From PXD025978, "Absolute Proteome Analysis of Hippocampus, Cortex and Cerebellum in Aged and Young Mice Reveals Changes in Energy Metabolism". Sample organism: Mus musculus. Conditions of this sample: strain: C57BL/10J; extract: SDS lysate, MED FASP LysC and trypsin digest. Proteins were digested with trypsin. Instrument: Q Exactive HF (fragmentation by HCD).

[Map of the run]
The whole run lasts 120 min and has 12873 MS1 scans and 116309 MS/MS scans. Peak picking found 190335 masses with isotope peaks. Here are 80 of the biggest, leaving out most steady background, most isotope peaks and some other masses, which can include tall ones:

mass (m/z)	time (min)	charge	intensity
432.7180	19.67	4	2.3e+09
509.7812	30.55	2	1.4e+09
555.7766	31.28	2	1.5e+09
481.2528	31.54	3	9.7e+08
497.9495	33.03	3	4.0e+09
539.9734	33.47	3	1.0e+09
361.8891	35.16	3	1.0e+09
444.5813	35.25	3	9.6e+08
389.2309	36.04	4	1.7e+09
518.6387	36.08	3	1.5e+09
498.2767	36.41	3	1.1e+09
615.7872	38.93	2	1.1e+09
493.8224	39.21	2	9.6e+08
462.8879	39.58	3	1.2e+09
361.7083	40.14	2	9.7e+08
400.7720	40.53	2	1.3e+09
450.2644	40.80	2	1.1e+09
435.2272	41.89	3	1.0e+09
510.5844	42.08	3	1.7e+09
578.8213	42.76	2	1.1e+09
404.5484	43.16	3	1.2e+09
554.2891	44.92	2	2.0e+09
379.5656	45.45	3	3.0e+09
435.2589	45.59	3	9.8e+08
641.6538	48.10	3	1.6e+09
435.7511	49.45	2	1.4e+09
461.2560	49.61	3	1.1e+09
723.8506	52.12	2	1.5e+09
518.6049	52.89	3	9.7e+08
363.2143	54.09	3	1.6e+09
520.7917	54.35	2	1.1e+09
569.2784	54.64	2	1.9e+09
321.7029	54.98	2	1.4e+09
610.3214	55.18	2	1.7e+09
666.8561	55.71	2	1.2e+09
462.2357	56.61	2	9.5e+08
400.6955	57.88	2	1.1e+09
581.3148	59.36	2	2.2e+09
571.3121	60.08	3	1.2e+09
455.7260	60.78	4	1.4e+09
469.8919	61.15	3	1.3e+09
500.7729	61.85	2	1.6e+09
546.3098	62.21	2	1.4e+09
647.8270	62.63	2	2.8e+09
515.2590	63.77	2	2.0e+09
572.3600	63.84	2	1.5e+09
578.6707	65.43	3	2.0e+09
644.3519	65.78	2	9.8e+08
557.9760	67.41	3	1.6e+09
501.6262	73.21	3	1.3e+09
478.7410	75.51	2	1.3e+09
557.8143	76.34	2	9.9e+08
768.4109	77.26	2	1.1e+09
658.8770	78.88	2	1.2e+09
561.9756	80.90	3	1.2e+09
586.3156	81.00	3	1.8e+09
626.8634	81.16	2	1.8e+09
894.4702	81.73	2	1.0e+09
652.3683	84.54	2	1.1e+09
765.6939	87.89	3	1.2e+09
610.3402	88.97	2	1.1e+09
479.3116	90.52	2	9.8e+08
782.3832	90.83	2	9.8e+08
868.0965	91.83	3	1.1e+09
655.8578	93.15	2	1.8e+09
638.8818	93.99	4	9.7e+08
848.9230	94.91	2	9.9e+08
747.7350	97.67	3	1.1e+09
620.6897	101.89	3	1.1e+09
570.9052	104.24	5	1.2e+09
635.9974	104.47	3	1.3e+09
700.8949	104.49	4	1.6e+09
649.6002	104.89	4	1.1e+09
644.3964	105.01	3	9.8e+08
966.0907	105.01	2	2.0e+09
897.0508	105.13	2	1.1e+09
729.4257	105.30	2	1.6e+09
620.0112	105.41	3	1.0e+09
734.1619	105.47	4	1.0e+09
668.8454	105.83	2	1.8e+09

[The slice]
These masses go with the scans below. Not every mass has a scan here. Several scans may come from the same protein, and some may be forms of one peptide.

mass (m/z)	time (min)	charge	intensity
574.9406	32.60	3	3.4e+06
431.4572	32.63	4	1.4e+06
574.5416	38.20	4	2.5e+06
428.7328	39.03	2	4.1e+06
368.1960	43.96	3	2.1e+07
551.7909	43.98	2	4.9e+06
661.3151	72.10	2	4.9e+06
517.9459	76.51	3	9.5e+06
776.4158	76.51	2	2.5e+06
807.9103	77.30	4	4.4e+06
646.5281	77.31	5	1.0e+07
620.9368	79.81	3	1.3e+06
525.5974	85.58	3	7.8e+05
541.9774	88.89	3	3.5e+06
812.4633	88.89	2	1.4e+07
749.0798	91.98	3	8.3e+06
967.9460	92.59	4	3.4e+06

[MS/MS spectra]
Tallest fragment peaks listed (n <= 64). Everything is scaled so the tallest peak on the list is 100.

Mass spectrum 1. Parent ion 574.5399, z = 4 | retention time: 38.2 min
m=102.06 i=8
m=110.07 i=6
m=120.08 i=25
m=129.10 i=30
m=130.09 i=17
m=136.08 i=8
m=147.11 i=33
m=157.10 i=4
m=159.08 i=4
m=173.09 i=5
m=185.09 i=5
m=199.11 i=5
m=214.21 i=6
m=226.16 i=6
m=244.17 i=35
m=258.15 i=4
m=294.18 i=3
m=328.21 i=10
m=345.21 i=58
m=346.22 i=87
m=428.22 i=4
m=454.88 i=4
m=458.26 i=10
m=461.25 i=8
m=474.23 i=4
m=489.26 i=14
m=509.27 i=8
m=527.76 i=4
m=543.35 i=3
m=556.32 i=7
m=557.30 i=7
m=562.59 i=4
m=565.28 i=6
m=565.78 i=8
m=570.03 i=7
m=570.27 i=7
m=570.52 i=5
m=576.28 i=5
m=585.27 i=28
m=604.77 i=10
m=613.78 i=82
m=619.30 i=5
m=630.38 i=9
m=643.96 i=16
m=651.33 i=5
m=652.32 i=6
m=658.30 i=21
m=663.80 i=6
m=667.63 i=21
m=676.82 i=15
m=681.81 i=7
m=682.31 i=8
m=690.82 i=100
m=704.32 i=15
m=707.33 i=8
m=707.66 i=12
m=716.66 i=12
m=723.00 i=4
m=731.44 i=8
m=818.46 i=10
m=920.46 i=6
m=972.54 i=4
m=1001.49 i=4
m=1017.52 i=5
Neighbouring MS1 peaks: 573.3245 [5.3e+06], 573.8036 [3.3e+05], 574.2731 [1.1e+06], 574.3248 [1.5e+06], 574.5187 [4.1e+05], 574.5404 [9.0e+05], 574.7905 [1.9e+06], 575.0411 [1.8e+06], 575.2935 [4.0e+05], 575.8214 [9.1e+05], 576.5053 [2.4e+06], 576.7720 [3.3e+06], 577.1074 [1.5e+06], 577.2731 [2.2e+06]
Peak assignments: y1 +K 147.11, y2 +P 244.17, y5 +SVI 543.35, y6 +S 630.38, y8 +ST 818.46, y9(2+) +P 458.26, y10 +G 972.54, b9(2+) 527.76, b10(2+) +D 585.27, b11(2+) +G 613.78, b13(2+) +PG 690.82, y1-H2O 129.10, y1-NH3 130.09, y2-H2O 226.16, b6-NH3 651.33, b11-H2O(2+) 604.77, b13-H2O(2+) 681.81, prec-H2O(4+) 570.03, internal PS-CO 157.10, internal PS 185.09, imm(E) 102.06, b13-H2O(2+) 13C 682.31
Ranking:
- RNSGRPQEEDGPGPSTSSVIPK (high)

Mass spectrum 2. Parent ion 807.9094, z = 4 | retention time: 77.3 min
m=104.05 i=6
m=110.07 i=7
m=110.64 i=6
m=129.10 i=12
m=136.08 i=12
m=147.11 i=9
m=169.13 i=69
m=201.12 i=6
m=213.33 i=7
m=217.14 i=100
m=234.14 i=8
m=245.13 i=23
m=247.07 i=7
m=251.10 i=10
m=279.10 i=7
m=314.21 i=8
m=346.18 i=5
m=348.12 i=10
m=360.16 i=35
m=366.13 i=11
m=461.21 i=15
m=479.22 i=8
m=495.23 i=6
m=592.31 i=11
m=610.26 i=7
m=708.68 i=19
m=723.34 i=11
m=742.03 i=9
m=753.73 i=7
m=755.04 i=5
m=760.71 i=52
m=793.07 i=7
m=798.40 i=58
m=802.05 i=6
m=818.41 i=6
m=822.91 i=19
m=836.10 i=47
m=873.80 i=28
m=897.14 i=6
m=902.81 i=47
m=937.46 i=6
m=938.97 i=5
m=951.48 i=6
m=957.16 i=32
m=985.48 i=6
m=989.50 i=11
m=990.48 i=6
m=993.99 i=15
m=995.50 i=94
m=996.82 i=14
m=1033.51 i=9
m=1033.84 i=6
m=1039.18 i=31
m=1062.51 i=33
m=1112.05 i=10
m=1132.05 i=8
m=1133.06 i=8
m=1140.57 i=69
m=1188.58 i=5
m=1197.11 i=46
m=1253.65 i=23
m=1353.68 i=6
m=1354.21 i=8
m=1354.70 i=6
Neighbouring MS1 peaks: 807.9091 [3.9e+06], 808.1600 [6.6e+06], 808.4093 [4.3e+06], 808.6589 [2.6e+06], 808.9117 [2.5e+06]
Peak assignments: y1 +K 147.11, y2 +S 234.14, y8 818.41, y14(2+) 822.91, y17(2+) +NID 993.99, y18(2+) +H 1062.51, y18(3+) 708.68, y19(2+) +V 1112.05, y20(2+) +G 1140.57, y20(3+) 760.71, y21(2+) +L 1197.11, y21(3+) 798.40, y22(2+) +L 1253.65, y22(3+) 836.10, y23(3+) +L 873.80, y24(3+) +S 902.81, y25(3+) +Y 957.16, y26(3+) +D 995.50, y27(3+) +M 1039.18, b2 +IM 245.13, b3 +D 360.16, b5 +YS 610.26, b6 +L 723.34, b17(2+) 985.48, y1-H2O 129.10, y20-NH3(2+) 1132.05, y21-NH3(2+) 1188.58, a2 217.14, internal SL 201.12, internal MD 247.07, internal YS 251.10, internal DY 279.10, internal SLL 314.21, internal DYS-H2O 348.12, internal DYS 366.13, imm(M) 104.05, imm(H) 110.07, imm(Y) 136.08
Ranking:
- IMDYSLLLGVHNIDQQERERQAEGAQSK (high)

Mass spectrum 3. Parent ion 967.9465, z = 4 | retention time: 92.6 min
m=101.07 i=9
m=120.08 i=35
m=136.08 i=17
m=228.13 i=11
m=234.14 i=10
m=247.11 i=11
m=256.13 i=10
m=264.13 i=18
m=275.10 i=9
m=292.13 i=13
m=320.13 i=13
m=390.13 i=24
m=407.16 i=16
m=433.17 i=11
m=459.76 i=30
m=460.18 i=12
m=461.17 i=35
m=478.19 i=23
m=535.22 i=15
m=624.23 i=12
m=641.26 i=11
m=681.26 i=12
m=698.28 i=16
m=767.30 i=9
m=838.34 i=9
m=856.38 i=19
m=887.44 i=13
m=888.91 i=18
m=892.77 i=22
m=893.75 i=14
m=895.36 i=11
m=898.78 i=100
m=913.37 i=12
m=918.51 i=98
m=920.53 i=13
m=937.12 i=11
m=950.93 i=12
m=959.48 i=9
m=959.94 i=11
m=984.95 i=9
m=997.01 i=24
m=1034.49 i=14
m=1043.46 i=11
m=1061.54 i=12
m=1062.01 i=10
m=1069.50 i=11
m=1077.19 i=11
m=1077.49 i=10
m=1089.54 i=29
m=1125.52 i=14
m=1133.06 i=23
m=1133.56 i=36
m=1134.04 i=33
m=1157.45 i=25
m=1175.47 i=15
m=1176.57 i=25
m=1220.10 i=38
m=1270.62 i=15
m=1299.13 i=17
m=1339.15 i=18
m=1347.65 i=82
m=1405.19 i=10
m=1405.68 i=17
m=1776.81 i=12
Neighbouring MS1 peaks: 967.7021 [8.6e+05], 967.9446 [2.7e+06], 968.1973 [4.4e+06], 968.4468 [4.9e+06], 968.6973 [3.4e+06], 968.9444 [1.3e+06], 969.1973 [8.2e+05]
Peak assignments: y7 918.51, y7(2+) 459.76, y17(2+) 997.01, y19(2+) +GQ 1089.54, y20(2+) +S 1133.06, y21(2+) +S 1176.57, y22(2+) +S 1220.10, y23(2+) +T 1270.62, y24(2+) +G 1299.13, y25(2+) +P 1347.65, y25(3+) 898.78, y26(3+) +D 937.12, b2 +QY 292.13, b3 +D 407.16, b4 +A 478.19, b5 +Y 641.26, b6 +G 698.28, b9 +SAG 913.37, b11 +FD 1175.47, y16-H2O(2+) 959.48, y25-NH3(2+) 1339.15, b2-NH3 275.10, b3-NH3 390.13, b4-H2O 460.18, b4-NH3 461.17, b5-NH3 624.23, b6-NH3 681.26, b7-H2O 767.30, b8-H2O 838.34, b9-H2O 895.36, b11-H2O 1157.45, a1 101.07, a2 264.13, internal PGT 256.13, internal GFD 320.13, imm(F) 120.08, imm(Y) 136.08, y20(2+) 13C 1133.56
Ranking:
- QYDAYGSAGFDPGTSSSGQGYWRGGPSVDPEELFRK (fairly high)

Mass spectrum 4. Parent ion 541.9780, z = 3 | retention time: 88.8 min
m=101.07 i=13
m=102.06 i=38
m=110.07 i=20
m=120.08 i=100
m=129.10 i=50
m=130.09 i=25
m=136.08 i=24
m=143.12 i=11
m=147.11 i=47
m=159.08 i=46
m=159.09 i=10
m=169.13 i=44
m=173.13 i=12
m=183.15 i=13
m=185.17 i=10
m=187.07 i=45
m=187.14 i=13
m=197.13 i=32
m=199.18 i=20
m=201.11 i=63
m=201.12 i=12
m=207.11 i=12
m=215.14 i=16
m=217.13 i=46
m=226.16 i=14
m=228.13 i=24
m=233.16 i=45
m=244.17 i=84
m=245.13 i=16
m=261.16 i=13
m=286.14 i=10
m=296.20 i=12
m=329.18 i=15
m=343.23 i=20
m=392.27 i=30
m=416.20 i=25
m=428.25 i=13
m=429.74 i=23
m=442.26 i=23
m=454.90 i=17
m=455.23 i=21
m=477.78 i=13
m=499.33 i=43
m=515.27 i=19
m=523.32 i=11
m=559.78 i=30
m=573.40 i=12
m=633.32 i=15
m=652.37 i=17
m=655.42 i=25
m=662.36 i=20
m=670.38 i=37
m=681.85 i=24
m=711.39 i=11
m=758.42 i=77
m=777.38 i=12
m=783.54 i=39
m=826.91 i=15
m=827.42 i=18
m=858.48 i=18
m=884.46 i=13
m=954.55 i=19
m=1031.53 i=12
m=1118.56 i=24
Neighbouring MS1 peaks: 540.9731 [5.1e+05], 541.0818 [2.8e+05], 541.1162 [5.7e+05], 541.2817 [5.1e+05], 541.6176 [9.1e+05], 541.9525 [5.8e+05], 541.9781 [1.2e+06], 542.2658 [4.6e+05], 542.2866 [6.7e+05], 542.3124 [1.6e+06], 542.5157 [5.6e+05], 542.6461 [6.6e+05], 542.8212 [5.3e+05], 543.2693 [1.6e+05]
Peak assignments: y1 +K 147.11, y2 +P 244.17, y3 +V 343.23, y5 +GV 499.33, y7 +GV 655.42, y8 +C 758.42, y10 +PV 954.55, y10(2+) 477.78, b2 +IT 215.14, b4 +VQ 442.26, b6 +VE 670.38, y1-H2O 129.10, y1-NH3 130.09, y2-H2O 226.16, b2-H2O 197.13, b3-H2O 296.20, b5-H2O 523.32, b6-H2O 652.37, a2 187.14, internal TVQ 329.18, internal TVQV 428.25, imm(Q) 101.07, imm(E) 102.06
Ranking:
- ITVQVEPVCGVGVVPK (high)

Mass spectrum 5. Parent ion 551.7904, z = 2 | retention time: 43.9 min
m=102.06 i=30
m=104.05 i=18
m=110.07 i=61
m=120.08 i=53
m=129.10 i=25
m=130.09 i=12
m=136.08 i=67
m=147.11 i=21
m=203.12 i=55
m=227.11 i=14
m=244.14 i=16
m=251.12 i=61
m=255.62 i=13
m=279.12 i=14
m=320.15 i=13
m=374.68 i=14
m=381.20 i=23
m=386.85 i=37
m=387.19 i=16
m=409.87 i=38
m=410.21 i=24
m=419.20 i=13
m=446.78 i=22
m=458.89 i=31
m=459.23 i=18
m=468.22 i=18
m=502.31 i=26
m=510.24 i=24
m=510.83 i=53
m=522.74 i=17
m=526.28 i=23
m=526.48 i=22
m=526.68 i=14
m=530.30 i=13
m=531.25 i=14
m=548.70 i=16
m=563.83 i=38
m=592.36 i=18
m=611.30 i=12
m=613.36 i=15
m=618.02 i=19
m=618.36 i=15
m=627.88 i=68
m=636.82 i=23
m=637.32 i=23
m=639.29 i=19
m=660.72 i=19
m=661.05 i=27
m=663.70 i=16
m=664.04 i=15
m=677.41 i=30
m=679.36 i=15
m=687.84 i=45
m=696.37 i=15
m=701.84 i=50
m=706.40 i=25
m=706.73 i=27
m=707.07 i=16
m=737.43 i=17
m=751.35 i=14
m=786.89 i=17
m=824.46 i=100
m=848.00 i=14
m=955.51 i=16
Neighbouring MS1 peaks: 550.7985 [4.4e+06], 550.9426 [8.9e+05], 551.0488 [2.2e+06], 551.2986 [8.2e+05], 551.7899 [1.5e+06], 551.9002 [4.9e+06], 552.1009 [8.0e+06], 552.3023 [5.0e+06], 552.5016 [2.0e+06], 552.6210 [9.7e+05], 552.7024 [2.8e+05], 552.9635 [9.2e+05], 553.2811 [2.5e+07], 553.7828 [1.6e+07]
Peak assignments: y1 +K 147.11, y6 737.43, y7 +S 824.46, y8 +M 955.51, b2 +FM 279.12, y1-H2O 129.10, y1-NH3 130.09, a2 251.12, imm(M) 104.05, imm(F) 120.08
Ranking:
- FMSSTVFRK (high)

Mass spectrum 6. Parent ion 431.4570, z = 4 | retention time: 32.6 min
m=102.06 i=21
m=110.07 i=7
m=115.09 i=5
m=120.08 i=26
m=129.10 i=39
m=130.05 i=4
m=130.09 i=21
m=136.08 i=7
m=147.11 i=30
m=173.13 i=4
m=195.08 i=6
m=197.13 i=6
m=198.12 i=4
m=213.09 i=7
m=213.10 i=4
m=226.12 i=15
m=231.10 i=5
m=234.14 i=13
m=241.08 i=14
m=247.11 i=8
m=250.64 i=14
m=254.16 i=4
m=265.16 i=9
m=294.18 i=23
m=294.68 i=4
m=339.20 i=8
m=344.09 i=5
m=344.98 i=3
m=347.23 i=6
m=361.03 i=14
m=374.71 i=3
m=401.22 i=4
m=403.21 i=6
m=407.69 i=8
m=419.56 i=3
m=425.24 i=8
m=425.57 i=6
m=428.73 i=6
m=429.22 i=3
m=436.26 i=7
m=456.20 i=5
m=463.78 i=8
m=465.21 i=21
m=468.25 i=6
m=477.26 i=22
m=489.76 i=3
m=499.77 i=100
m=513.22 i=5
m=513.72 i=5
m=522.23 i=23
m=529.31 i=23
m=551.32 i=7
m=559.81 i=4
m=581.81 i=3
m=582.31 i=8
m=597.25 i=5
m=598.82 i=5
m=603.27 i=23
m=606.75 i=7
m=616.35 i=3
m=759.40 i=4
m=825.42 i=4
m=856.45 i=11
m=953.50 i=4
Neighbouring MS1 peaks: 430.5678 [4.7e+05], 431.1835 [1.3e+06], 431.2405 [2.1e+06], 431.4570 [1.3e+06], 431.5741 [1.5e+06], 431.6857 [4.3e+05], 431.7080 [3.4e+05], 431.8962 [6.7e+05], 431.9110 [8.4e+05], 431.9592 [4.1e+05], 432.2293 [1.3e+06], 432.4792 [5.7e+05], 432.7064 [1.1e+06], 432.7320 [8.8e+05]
Peak assignments: y1 +K 147.11, y2 +S 234.14, y3 +L 347.23, y5 +GF 551.32, b7(2+) 407.69, b8(2+) +D 465.21, b9(2+) +N 522.23, y1-H2O 129.10, y1-NH3 130.09, b8-H2O(2+) 456.20, b9-H2O(2+) 513.22, b9-NH3(2+) 513.72, b11-NH3(2+) 606.75, imm(E) 102.06, imm(F) 120.08
Ranking:
- DRREAGEDNEGFLSK (high)

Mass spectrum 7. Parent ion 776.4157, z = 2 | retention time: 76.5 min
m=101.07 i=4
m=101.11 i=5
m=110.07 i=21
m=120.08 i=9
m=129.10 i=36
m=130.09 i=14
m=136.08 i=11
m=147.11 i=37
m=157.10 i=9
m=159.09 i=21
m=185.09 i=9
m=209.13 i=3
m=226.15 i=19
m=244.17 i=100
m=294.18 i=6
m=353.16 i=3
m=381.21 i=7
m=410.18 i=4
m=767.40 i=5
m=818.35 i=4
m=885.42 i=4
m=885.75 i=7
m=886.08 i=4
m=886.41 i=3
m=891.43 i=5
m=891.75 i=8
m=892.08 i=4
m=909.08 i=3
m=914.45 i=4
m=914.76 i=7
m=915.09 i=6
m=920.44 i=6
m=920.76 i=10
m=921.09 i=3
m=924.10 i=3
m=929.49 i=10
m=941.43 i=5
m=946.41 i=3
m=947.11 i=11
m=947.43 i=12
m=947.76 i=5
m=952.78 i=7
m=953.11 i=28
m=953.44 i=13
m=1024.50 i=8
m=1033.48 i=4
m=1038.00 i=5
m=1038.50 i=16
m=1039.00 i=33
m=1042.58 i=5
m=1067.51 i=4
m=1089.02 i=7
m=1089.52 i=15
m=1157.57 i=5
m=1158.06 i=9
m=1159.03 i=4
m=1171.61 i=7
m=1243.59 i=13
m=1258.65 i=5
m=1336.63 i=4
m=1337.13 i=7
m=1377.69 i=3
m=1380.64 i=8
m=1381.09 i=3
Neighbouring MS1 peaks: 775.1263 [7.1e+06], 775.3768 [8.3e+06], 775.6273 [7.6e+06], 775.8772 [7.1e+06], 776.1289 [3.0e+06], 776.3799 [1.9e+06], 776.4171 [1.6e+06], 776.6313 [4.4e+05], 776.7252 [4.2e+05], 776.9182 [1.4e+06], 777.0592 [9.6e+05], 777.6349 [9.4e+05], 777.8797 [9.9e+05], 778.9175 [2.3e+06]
Peak assignments: y1 +K 147.11, y2 +F 294.18, y3 +S 381.21, b8 929.49, b9 +L 1042.58, b10 +E 1171.61, b11 +S 1258.65, y1-H2O 129.10, y1-NH3 130.09, prec-H2O(2+) 767.40, imm(Q) 101.07, imm(K) 101.11, imm(F) 120.08
Ranking:
- TLQRDCLVLESFK (fairly high)

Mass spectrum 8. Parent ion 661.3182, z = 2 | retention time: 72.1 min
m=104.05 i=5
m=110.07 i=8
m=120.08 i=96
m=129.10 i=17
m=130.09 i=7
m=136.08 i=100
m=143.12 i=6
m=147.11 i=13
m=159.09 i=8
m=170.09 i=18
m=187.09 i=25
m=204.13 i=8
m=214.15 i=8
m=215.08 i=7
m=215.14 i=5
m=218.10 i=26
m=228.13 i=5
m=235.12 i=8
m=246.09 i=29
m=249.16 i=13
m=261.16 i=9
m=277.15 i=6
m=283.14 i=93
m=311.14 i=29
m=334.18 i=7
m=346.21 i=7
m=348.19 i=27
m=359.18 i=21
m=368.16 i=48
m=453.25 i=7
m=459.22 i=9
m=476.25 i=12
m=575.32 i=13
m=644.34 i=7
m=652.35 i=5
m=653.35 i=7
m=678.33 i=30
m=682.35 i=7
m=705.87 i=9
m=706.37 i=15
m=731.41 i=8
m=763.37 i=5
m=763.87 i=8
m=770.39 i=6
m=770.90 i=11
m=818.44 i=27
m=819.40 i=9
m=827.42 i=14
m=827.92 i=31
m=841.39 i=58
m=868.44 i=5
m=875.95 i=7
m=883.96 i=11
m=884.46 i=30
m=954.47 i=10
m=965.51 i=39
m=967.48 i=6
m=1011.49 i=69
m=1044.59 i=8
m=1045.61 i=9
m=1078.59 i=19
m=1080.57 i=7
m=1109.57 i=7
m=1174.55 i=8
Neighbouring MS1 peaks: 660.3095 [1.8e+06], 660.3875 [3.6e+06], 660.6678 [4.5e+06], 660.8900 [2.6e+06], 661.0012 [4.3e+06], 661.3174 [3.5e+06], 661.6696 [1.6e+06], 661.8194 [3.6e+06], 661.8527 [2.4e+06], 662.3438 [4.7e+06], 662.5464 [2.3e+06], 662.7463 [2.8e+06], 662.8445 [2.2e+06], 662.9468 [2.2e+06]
Peak assignments: y1 +K 147.11, y2 +G 204.13, y3 +G 261.16, y4 +S 348.19, y5 +Q 476.25, y6 +V 575.32, y7 +C 678.33, y8 +Y 841.39, y9 +L 954.47, y10 +G 1011.49, y11 +Y 1174.55, b2 +FY 311.14, b3 +G 368.16, y1-H2O 129.10, y1-NH3 130.09, y5-NH3 459.22, a2 283.14, internal VQ 228.13, internal LY-CO 249.16, internal LY 277.15, internal YGL 334.18, imm(F) 120.08, imm(Y) 136.08
Ranking:
- FYGLYCVQSGGK (high)

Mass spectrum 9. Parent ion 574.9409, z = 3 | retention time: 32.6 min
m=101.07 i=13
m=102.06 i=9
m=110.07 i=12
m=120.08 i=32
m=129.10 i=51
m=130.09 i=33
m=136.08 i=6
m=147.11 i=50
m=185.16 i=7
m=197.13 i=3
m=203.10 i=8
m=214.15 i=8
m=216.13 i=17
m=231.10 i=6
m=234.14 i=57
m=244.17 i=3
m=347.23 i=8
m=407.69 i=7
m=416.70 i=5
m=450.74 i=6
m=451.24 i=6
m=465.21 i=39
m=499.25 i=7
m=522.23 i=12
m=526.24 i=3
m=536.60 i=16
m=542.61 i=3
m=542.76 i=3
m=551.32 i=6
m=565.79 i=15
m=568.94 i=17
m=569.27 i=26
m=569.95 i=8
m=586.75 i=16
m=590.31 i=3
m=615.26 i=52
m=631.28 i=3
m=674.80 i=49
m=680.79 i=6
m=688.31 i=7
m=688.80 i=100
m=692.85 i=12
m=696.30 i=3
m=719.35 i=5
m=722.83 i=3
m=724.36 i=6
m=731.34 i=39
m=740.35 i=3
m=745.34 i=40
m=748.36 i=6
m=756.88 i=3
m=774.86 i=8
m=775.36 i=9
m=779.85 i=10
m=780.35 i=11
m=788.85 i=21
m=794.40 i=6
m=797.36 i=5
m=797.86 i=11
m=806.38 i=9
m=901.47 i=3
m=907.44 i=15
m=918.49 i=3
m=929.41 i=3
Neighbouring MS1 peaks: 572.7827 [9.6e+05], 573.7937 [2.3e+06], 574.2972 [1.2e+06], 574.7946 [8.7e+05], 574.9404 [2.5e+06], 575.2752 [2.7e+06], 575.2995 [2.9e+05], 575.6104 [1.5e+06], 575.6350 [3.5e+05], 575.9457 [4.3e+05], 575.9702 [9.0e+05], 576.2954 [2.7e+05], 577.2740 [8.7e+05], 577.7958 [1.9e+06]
The same neutral mass as scan 6, at another charge and at about the same time. Recurring here: scan 6's b7(2+), b8(2+), b9(2+), y1, y2, y3 and y5.
Peak assignments: y1 +K 147.11, y2 +S 234.14, y3 +L 347.23, y5 +GF 551.32, y7 +NE 794.40, y14(3+) 536.60, b7(2+) 407.69, b8 +D 929.41, b8(2+) 465.21, b9(2+) +N 522.23, b10(2+) +E 586.75, b11(2+) +G 615.26, b12(2+) +F 688.80, b13(2+) +L 745.34, b14(2+) +S 788.85, y1-H2O 129.10, y1-NH3 130.09, y2-H2O 216.13, b7-NH3 797.36, b14-H2O(2+) 779.85, b14-NH3(2+) 780.35, prec-H2O(3+) 568.94, prec-NH3(3+) 569.27, imm(E) 102.06, imm(F) 120.08
Ranking:
- DRREAGEDNEGFLSK (high)

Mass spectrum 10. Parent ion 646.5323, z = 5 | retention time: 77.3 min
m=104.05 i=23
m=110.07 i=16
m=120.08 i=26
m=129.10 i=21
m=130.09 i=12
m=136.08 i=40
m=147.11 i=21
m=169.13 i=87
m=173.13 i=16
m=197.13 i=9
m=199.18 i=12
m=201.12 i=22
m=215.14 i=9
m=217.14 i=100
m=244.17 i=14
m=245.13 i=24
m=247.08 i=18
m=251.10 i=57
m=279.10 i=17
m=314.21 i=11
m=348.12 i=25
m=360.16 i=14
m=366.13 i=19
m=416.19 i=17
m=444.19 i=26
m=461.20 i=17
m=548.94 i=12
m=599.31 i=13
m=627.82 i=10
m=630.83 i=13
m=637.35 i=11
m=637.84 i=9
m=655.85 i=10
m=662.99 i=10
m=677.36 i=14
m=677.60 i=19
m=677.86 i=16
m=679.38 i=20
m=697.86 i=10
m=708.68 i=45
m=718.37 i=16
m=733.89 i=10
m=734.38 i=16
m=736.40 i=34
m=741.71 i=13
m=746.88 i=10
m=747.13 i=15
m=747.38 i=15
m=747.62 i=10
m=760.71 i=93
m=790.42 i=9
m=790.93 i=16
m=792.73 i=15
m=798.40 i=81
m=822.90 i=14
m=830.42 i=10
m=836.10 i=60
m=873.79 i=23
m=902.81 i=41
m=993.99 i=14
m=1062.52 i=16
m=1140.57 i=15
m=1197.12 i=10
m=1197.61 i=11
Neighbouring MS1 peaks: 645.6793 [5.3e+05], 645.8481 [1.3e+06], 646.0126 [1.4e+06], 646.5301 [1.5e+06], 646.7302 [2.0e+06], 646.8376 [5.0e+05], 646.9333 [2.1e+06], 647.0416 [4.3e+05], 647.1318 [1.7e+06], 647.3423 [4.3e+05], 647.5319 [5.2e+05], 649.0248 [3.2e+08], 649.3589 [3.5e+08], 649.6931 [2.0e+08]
The same neutral mass as scan 2, in a different charge state and at about the same time. The peaks in common include that scan's y18(3+), y20(2+), y20(3+), y21(2+), y21(3+), y22(3+), y23(3+) and y24(3+).
Peak assignments: y1 +K 147.11, y14(2+) 822.90, y14(3+) 548.94, y17(2+) +NID 993.99, y17(3+) 662.99, y18(2+) +H 1062.52, y18(3+) 708.68, y19(3+) +V 741.71, y20(2+) +G 1140.57, y20(3+) 760.71, y21(2+) +L 1197.12, y21(3+) 798.40, y22(3+) +L 836.10, y23(3+) +L 873.79, y24(3+) +S 902.81, b2 +IM 245.13, b3 +D 360.16, y1-H2O 129.10, y1-NH3 130.09, b20-NH3(2+) 1197.61, a2 217.14, internal SL-CO 173.13, internal SL 201.12, internal MD 247.08, internal YS 251.10, internal DY 279.10, internal SLL 314.21, internal DYS-H2O 348.12, internal DYS 366.13, imm(M) 104.05, imm(H) 110.07, imm(Y) 136.08
Ranking:
- IMDYSLLLGVHNIDQQERERQAEGAQSK (fairly high)

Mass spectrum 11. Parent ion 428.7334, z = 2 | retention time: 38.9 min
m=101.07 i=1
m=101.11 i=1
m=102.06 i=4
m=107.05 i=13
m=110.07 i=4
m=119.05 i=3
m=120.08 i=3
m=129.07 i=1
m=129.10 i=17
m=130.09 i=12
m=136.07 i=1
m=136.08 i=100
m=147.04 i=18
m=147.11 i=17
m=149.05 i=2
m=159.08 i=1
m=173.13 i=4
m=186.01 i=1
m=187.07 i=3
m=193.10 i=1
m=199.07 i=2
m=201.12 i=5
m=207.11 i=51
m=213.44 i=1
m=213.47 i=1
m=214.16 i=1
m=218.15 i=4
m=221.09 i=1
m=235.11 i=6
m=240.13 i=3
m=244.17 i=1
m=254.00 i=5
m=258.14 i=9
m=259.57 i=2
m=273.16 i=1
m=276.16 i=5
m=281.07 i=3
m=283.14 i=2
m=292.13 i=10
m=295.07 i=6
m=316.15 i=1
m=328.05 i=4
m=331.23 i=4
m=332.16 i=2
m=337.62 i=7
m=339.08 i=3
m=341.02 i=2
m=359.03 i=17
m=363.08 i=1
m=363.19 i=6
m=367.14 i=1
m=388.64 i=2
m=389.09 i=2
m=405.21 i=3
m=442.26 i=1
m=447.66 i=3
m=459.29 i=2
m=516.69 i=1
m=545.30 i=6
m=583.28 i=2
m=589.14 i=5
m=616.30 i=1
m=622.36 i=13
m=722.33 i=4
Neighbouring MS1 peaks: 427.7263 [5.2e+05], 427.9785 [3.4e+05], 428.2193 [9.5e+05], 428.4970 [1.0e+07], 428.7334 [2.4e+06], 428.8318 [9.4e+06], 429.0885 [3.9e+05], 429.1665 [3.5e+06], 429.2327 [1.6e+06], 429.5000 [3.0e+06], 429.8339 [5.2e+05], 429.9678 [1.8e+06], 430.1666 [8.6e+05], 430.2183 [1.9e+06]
Peak assignments: y1 +K 147.11, y2 +A 218.15, y3 +L 331.23, y4 +Q 459.29, y5 +Y 622.36, b2 +AY 235.11, y1-H2O 129.10, y1-NH3 130.09, y2-NH3 201.12, y4-NH3 442.26, a2 207.11, internal YQ 292.13, internal YQL 405.21, imm(Q) 101.07, imm(K) 101.11, imm(Y) 136.08
Ranking:
- AYYQLAK (high)

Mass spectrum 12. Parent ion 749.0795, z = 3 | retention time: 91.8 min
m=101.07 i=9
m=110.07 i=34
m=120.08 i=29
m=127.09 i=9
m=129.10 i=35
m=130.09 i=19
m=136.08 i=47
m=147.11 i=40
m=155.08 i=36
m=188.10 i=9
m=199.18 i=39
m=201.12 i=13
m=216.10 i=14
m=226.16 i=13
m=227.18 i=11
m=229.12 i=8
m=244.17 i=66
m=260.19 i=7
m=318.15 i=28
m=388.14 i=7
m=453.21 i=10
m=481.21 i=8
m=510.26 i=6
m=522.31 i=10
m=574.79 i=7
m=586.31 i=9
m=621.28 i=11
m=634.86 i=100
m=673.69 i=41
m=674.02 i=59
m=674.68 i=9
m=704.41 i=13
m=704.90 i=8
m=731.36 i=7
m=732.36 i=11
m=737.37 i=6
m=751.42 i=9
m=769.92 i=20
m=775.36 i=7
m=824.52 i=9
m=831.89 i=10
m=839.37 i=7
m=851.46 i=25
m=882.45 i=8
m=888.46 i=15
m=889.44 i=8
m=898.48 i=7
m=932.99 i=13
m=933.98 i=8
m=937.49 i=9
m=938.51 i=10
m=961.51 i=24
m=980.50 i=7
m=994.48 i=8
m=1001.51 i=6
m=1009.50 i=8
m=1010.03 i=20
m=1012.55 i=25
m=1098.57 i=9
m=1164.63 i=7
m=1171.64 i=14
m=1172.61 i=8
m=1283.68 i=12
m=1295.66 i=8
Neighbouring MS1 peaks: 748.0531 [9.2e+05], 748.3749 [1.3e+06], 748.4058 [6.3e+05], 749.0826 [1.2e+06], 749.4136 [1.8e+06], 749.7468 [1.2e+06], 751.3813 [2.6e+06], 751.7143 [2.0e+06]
Peak assignments: y1 +K 147.11, y2 +P 244.17, y7 824.52, y12(2+) 704.41, y13(2+) +M 769.92, y14(2+) +Y 851.46, y15(2+) +Y 932.99, y16(2+) +G 961.51, y17(2+) +P 1010.03, y17(3+) 673.69, b2 +LL 227.18, b15(2+) 888.46, y1-H2O 129.10, y1-NH3 130.09, y2-H2O 226.16, y17-NH3(2+) 1001.51, a2 199.18, internal PGY 318.15, internal PGYY 481.21, imm(Q) 101.07, imm(Y) 136.08, y17(3+) 13C 674.02
Ranking:
- LLPGYYMNLNQNPRTLLPK (high)

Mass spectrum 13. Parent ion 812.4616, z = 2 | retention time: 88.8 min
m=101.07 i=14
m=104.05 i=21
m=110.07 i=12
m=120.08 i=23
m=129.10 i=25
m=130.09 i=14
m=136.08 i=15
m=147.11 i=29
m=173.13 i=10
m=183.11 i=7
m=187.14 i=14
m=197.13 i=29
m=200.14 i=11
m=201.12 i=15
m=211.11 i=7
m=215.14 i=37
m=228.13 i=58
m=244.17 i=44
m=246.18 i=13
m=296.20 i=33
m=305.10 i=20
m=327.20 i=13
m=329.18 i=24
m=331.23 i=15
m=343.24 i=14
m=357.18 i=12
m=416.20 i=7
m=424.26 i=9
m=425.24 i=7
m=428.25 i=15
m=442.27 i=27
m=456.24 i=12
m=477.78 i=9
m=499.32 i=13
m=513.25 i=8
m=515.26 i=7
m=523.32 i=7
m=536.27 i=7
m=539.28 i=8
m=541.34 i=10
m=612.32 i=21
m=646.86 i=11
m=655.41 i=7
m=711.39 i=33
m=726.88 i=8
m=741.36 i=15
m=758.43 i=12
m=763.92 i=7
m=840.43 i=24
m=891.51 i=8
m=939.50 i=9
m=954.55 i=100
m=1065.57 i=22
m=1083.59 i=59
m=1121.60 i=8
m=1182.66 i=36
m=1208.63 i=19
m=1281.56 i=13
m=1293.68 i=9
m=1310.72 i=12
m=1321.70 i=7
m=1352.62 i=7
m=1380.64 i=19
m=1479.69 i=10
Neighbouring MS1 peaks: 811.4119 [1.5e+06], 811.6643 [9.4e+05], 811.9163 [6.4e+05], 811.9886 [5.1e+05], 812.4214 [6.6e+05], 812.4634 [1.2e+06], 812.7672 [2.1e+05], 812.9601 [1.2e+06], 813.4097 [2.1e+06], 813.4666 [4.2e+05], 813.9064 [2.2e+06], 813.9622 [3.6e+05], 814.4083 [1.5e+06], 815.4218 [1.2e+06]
The same neutral mass as scan 4, in a different charge state and at about the same time. Recurring here: that scan's y1, y2, y3, y5, y7, y8, y10 and y10(2+).
Peak assignments: y1 +K 147.11, y2 +P 244.17, y3 +V 343.24, y5 +GV 499.32, y7 +GV 655.41, y8 +C 758.43, y10 +PV 954.55, y10(2+) 477.78, y11 +E 1083.59, y12 +V 1182.66, y13 +Q 1310.72, b2 +IT 215.14, b4 +VQ 442.27, b5 +V 541.34, y1-H2O 129.10, y1-NH3 130.09, y11-H2O 1065.57, y13-NH3 1293.68, y13-H2O(2+) 646.86, b2-H2O 197.13, b3-H2O 296.20, b4-H2O 424.26, b4-NH3 425.24, b5-H2O 523.32, a2 187.14, internal TV-CO 173.13, internal TV-H2O 183.11, internal VQ-CO 200.14, internal TV 201.12, internal VQ 228.13, internal VQV 327.20, internal TVQ 329.18, internal QVE 357.18, internal TVQV 428.25, internal PVCGVG 513.25, imm(Q) 101.07
Ranking:
- ITVQVEPVCGVGVVPK (high)

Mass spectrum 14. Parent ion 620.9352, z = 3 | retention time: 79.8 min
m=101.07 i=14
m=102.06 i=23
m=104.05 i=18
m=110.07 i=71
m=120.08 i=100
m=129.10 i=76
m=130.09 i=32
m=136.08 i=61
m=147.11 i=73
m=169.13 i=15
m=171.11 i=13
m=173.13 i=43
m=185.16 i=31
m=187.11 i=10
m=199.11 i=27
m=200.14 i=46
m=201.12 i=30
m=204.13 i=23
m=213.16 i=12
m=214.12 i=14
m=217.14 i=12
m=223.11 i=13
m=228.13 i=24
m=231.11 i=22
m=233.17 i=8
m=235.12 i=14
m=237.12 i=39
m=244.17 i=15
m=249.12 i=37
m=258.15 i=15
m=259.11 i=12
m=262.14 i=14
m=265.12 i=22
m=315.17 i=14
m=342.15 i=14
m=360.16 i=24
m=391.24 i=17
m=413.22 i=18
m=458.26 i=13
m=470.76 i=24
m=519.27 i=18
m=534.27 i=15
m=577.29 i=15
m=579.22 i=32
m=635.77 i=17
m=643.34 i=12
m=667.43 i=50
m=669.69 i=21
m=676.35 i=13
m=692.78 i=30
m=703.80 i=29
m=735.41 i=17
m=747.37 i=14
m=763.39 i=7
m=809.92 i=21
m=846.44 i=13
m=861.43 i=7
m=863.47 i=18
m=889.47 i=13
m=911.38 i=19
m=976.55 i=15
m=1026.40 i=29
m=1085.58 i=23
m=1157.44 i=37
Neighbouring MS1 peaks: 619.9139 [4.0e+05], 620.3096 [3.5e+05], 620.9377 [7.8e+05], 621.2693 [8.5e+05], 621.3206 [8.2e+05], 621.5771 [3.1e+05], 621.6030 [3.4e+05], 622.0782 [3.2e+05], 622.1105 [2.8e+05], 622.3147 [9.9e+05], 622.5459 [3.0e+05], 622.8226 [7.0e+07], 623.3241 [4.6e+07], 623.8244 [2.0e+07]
Peak assignments: y1 +K 147.11, y2 +G 204.13, y8 911.38, y9 +D 1026.40, y10 +M 1157.44, y10(2+) 579.22, y11(2+) +I 635.77, y12(2+) +N 692.78, y1-H2O 129.10, y1-NH3 130.09, y2-NH3 187.11, b2-H2O 259.11, b3-H2O 360.16, a1 102.06, a2 249.12, internal TVN 315.17, imm(M) 104.05, imm(F) 120.08
Ranking:
- EFTVNIMDTCERCDGK (fairly high)

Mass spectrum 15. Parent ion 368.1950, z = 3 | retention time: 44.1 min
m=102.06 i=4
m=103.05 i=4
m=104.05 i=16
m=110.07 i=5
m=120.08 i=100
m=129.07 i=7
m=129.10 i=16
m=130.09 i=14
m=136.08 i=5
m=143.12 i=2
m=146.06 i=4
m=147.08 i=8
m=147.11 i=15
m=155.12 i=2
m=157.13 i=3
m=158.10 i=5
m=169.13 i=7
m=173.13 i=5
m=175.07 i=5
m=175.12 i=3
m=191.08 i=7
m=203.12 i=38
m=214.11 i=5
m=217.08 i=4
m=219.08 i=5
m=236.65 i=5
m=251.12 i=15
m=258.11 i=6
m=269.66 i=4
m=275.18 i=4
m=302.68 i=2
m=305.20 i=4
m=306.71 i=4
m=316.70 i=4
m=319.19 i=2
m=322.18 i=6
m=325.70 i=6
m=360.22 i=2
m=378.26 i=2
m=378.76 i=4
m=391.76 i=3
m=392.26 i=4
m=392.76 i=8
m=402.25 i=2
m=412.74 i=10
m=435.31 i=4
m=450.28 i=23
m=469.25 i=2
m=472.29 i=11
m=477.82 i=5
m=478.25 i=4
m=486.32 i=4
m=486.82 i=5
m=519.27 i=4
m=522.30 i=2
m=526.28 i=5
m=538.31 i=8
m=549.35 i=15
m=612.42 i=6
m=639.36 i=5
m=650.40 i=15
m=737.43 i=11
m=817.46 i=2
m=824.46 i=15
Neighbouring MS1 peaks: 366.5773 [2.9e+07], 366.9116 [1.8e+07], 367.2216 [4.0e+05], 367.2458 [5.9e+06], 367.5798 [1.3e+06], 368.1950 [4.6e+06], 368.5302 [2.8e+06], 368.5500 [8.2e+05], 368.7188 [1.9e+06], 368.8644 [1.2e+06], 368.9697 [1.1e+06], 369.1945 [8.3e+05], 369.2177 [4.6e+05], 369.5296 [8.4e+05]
Same neutral mass as scan 5, at another charge and at about the same time. Shared peaks include scan 5's y1, y6 and y7.
Peak assignments: y1 +K 147.11, y3 +FR 450.28, y4 +V 549.35, y4(2+) 275.18, y5 +T 650.40, y5(2+) 325.70, y6 +S 737.43, y7 +S 824.46, y7(2+) 412.74, y8(2+) +M 478.25, y1-H2O 129.10, y1-NH3 130.09, y5-H2O(2+) 316.70, y6-H2O(2+) 360.22, y8-H2O(2+) 469.25, a2 251.12, internal SS-CO 147.08, internal SS 175.07, internal MS-CO 191.08, internal MS 219.08, imm(M) 104.05, imm(F) 120.08
Ranking:
- FMSSTVFRK (high)

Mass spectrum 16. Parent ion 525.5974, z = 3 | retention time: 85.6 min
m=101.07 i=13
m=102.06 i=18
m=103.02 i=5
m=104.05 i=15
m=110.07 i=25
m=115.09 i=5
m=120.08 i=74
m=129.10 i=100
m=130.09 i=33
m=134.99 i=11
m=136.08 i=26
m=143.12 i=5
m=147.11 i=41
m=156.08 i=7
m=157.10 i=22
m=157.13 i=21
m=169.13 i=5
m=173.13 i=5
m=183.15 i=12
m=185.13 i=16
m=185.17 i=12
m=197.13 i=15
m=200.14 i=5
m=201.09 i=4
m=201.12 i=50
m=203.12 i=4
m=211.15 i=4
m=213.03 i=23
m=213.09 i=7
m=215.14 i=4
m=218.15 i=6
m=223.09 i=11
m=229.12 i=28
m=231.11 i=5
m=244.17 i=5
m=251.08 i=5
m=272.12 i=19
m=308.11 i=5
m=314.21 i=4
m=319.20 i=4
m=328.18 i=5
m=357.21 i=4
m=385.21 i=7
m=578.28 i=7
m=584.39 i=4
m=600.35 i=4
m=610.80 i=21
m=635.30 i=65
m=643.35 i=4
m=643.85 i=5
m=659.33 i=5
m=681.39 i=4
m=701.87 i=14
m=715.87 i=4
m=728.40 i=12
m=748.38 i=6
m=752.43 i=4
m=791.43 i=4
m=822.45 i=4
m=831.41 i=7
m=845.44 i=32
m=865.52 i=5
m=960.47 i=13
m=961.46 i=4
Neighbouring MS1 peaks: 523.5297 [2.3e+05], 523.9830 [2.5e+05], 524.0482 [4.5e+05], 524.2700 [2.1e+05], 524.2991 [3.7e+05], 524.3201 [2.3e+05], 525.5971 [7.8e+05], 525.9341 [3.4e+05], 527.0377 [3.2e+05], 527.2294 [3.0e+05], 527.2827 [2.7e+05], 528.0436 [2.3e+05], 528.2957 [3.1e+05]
Peak assignments: y1 +K 147.11, y2 +A 218.15, y3 +T 319.20, y6 +GSD 578.28, y7 +G 635.30, y8 +L 748.38, y9 +P 845.44, y10 +D 960.47, b2 +GV 157.10, b3 +D 272.12, b4 +I 385.21, y1-NH3 130.09, y2-H2O 200.14, y2-NH3 201.12, a2 129.10, a4 357.21, internal PL-CO 183.15, internal VM-CO 203.12, internal PL 211.15, internal DP 213.09, internal DI 229.12, internal VM 231.11, imm(M) 104.05
Ranking:
- GVDIVMDPLGGSDTAK (high)

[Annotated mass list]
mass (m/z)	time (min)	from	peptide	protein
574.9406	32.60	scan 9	DRREAGEDNEGFLSK	Dnaja3
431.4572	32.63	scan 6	DRREAGEDNEGFLSK	Dnaja3
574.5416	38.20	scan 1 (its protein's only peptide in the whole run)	RNSGRPQEEDGPGPSTSSVIPK	Selenos (rests on one peptide)
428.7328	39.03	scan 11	AYYQLAK	Dnaja3
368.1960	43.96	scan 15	FMSSTVFRK	Pip5k1c
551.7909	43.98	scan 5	FMSSTVFRK	Pip5k1c
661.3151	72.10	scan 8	FYGLYCVQSGGK	Pip5k1c
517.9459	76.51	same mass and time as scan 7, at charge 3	TLQRDCLVLESFK	Pip5k1c
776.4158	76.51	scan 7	TLQRDCLVLESFK	Pip5k1c
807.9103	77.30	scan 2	IMDYSLLLGVHNIDQQERERQAEGAQSK	Pip5k1c
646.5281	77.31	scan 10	IMDYSLLLGVHNIDQQERERQAEGAQSK	Pip5k1c
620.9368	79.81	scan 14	EFTVNIMDTCERCDGK	Dnaja3
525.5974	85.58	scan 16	GVDIVMDPLGGSDTAK	Vat1
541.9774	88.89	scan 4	ITVQVEPVCGVGVVPK	Pip5k1c
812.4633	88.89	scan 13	ITVQVEPVCGVGVVPK	Pip5k1c
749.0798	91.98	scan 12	LLPGYYMNLNQNPRTLLPK	Pip5k1c (or a close relative)
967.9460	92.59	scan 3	QYDAYGSAGFDPGTSSSGQGYWRGGPSVDPEELFRK	Dnaja3

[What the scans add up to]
- Scans 2, 4, 5, 7, 8, 10, 12, 13 and 15: 6 peptides of Phosphatidylinositol 4-phosphate 5-kinase type-1 gamma (Pip5k1c, O70161). These scans cover residues 201-231, 301-341, 438-446 and 573-588 of its 661 residues. 1 of the peptides could also come from a close relative.
- Scans 3, 6, 9, 11 and 14: 4 peptides of DnaJ homolog subfamily A member 3, mitochondrial (Dnaja3, Q99M87). These scans cover residues 112-118, 153-188, 227-242 and 459-473 of its 480 residues.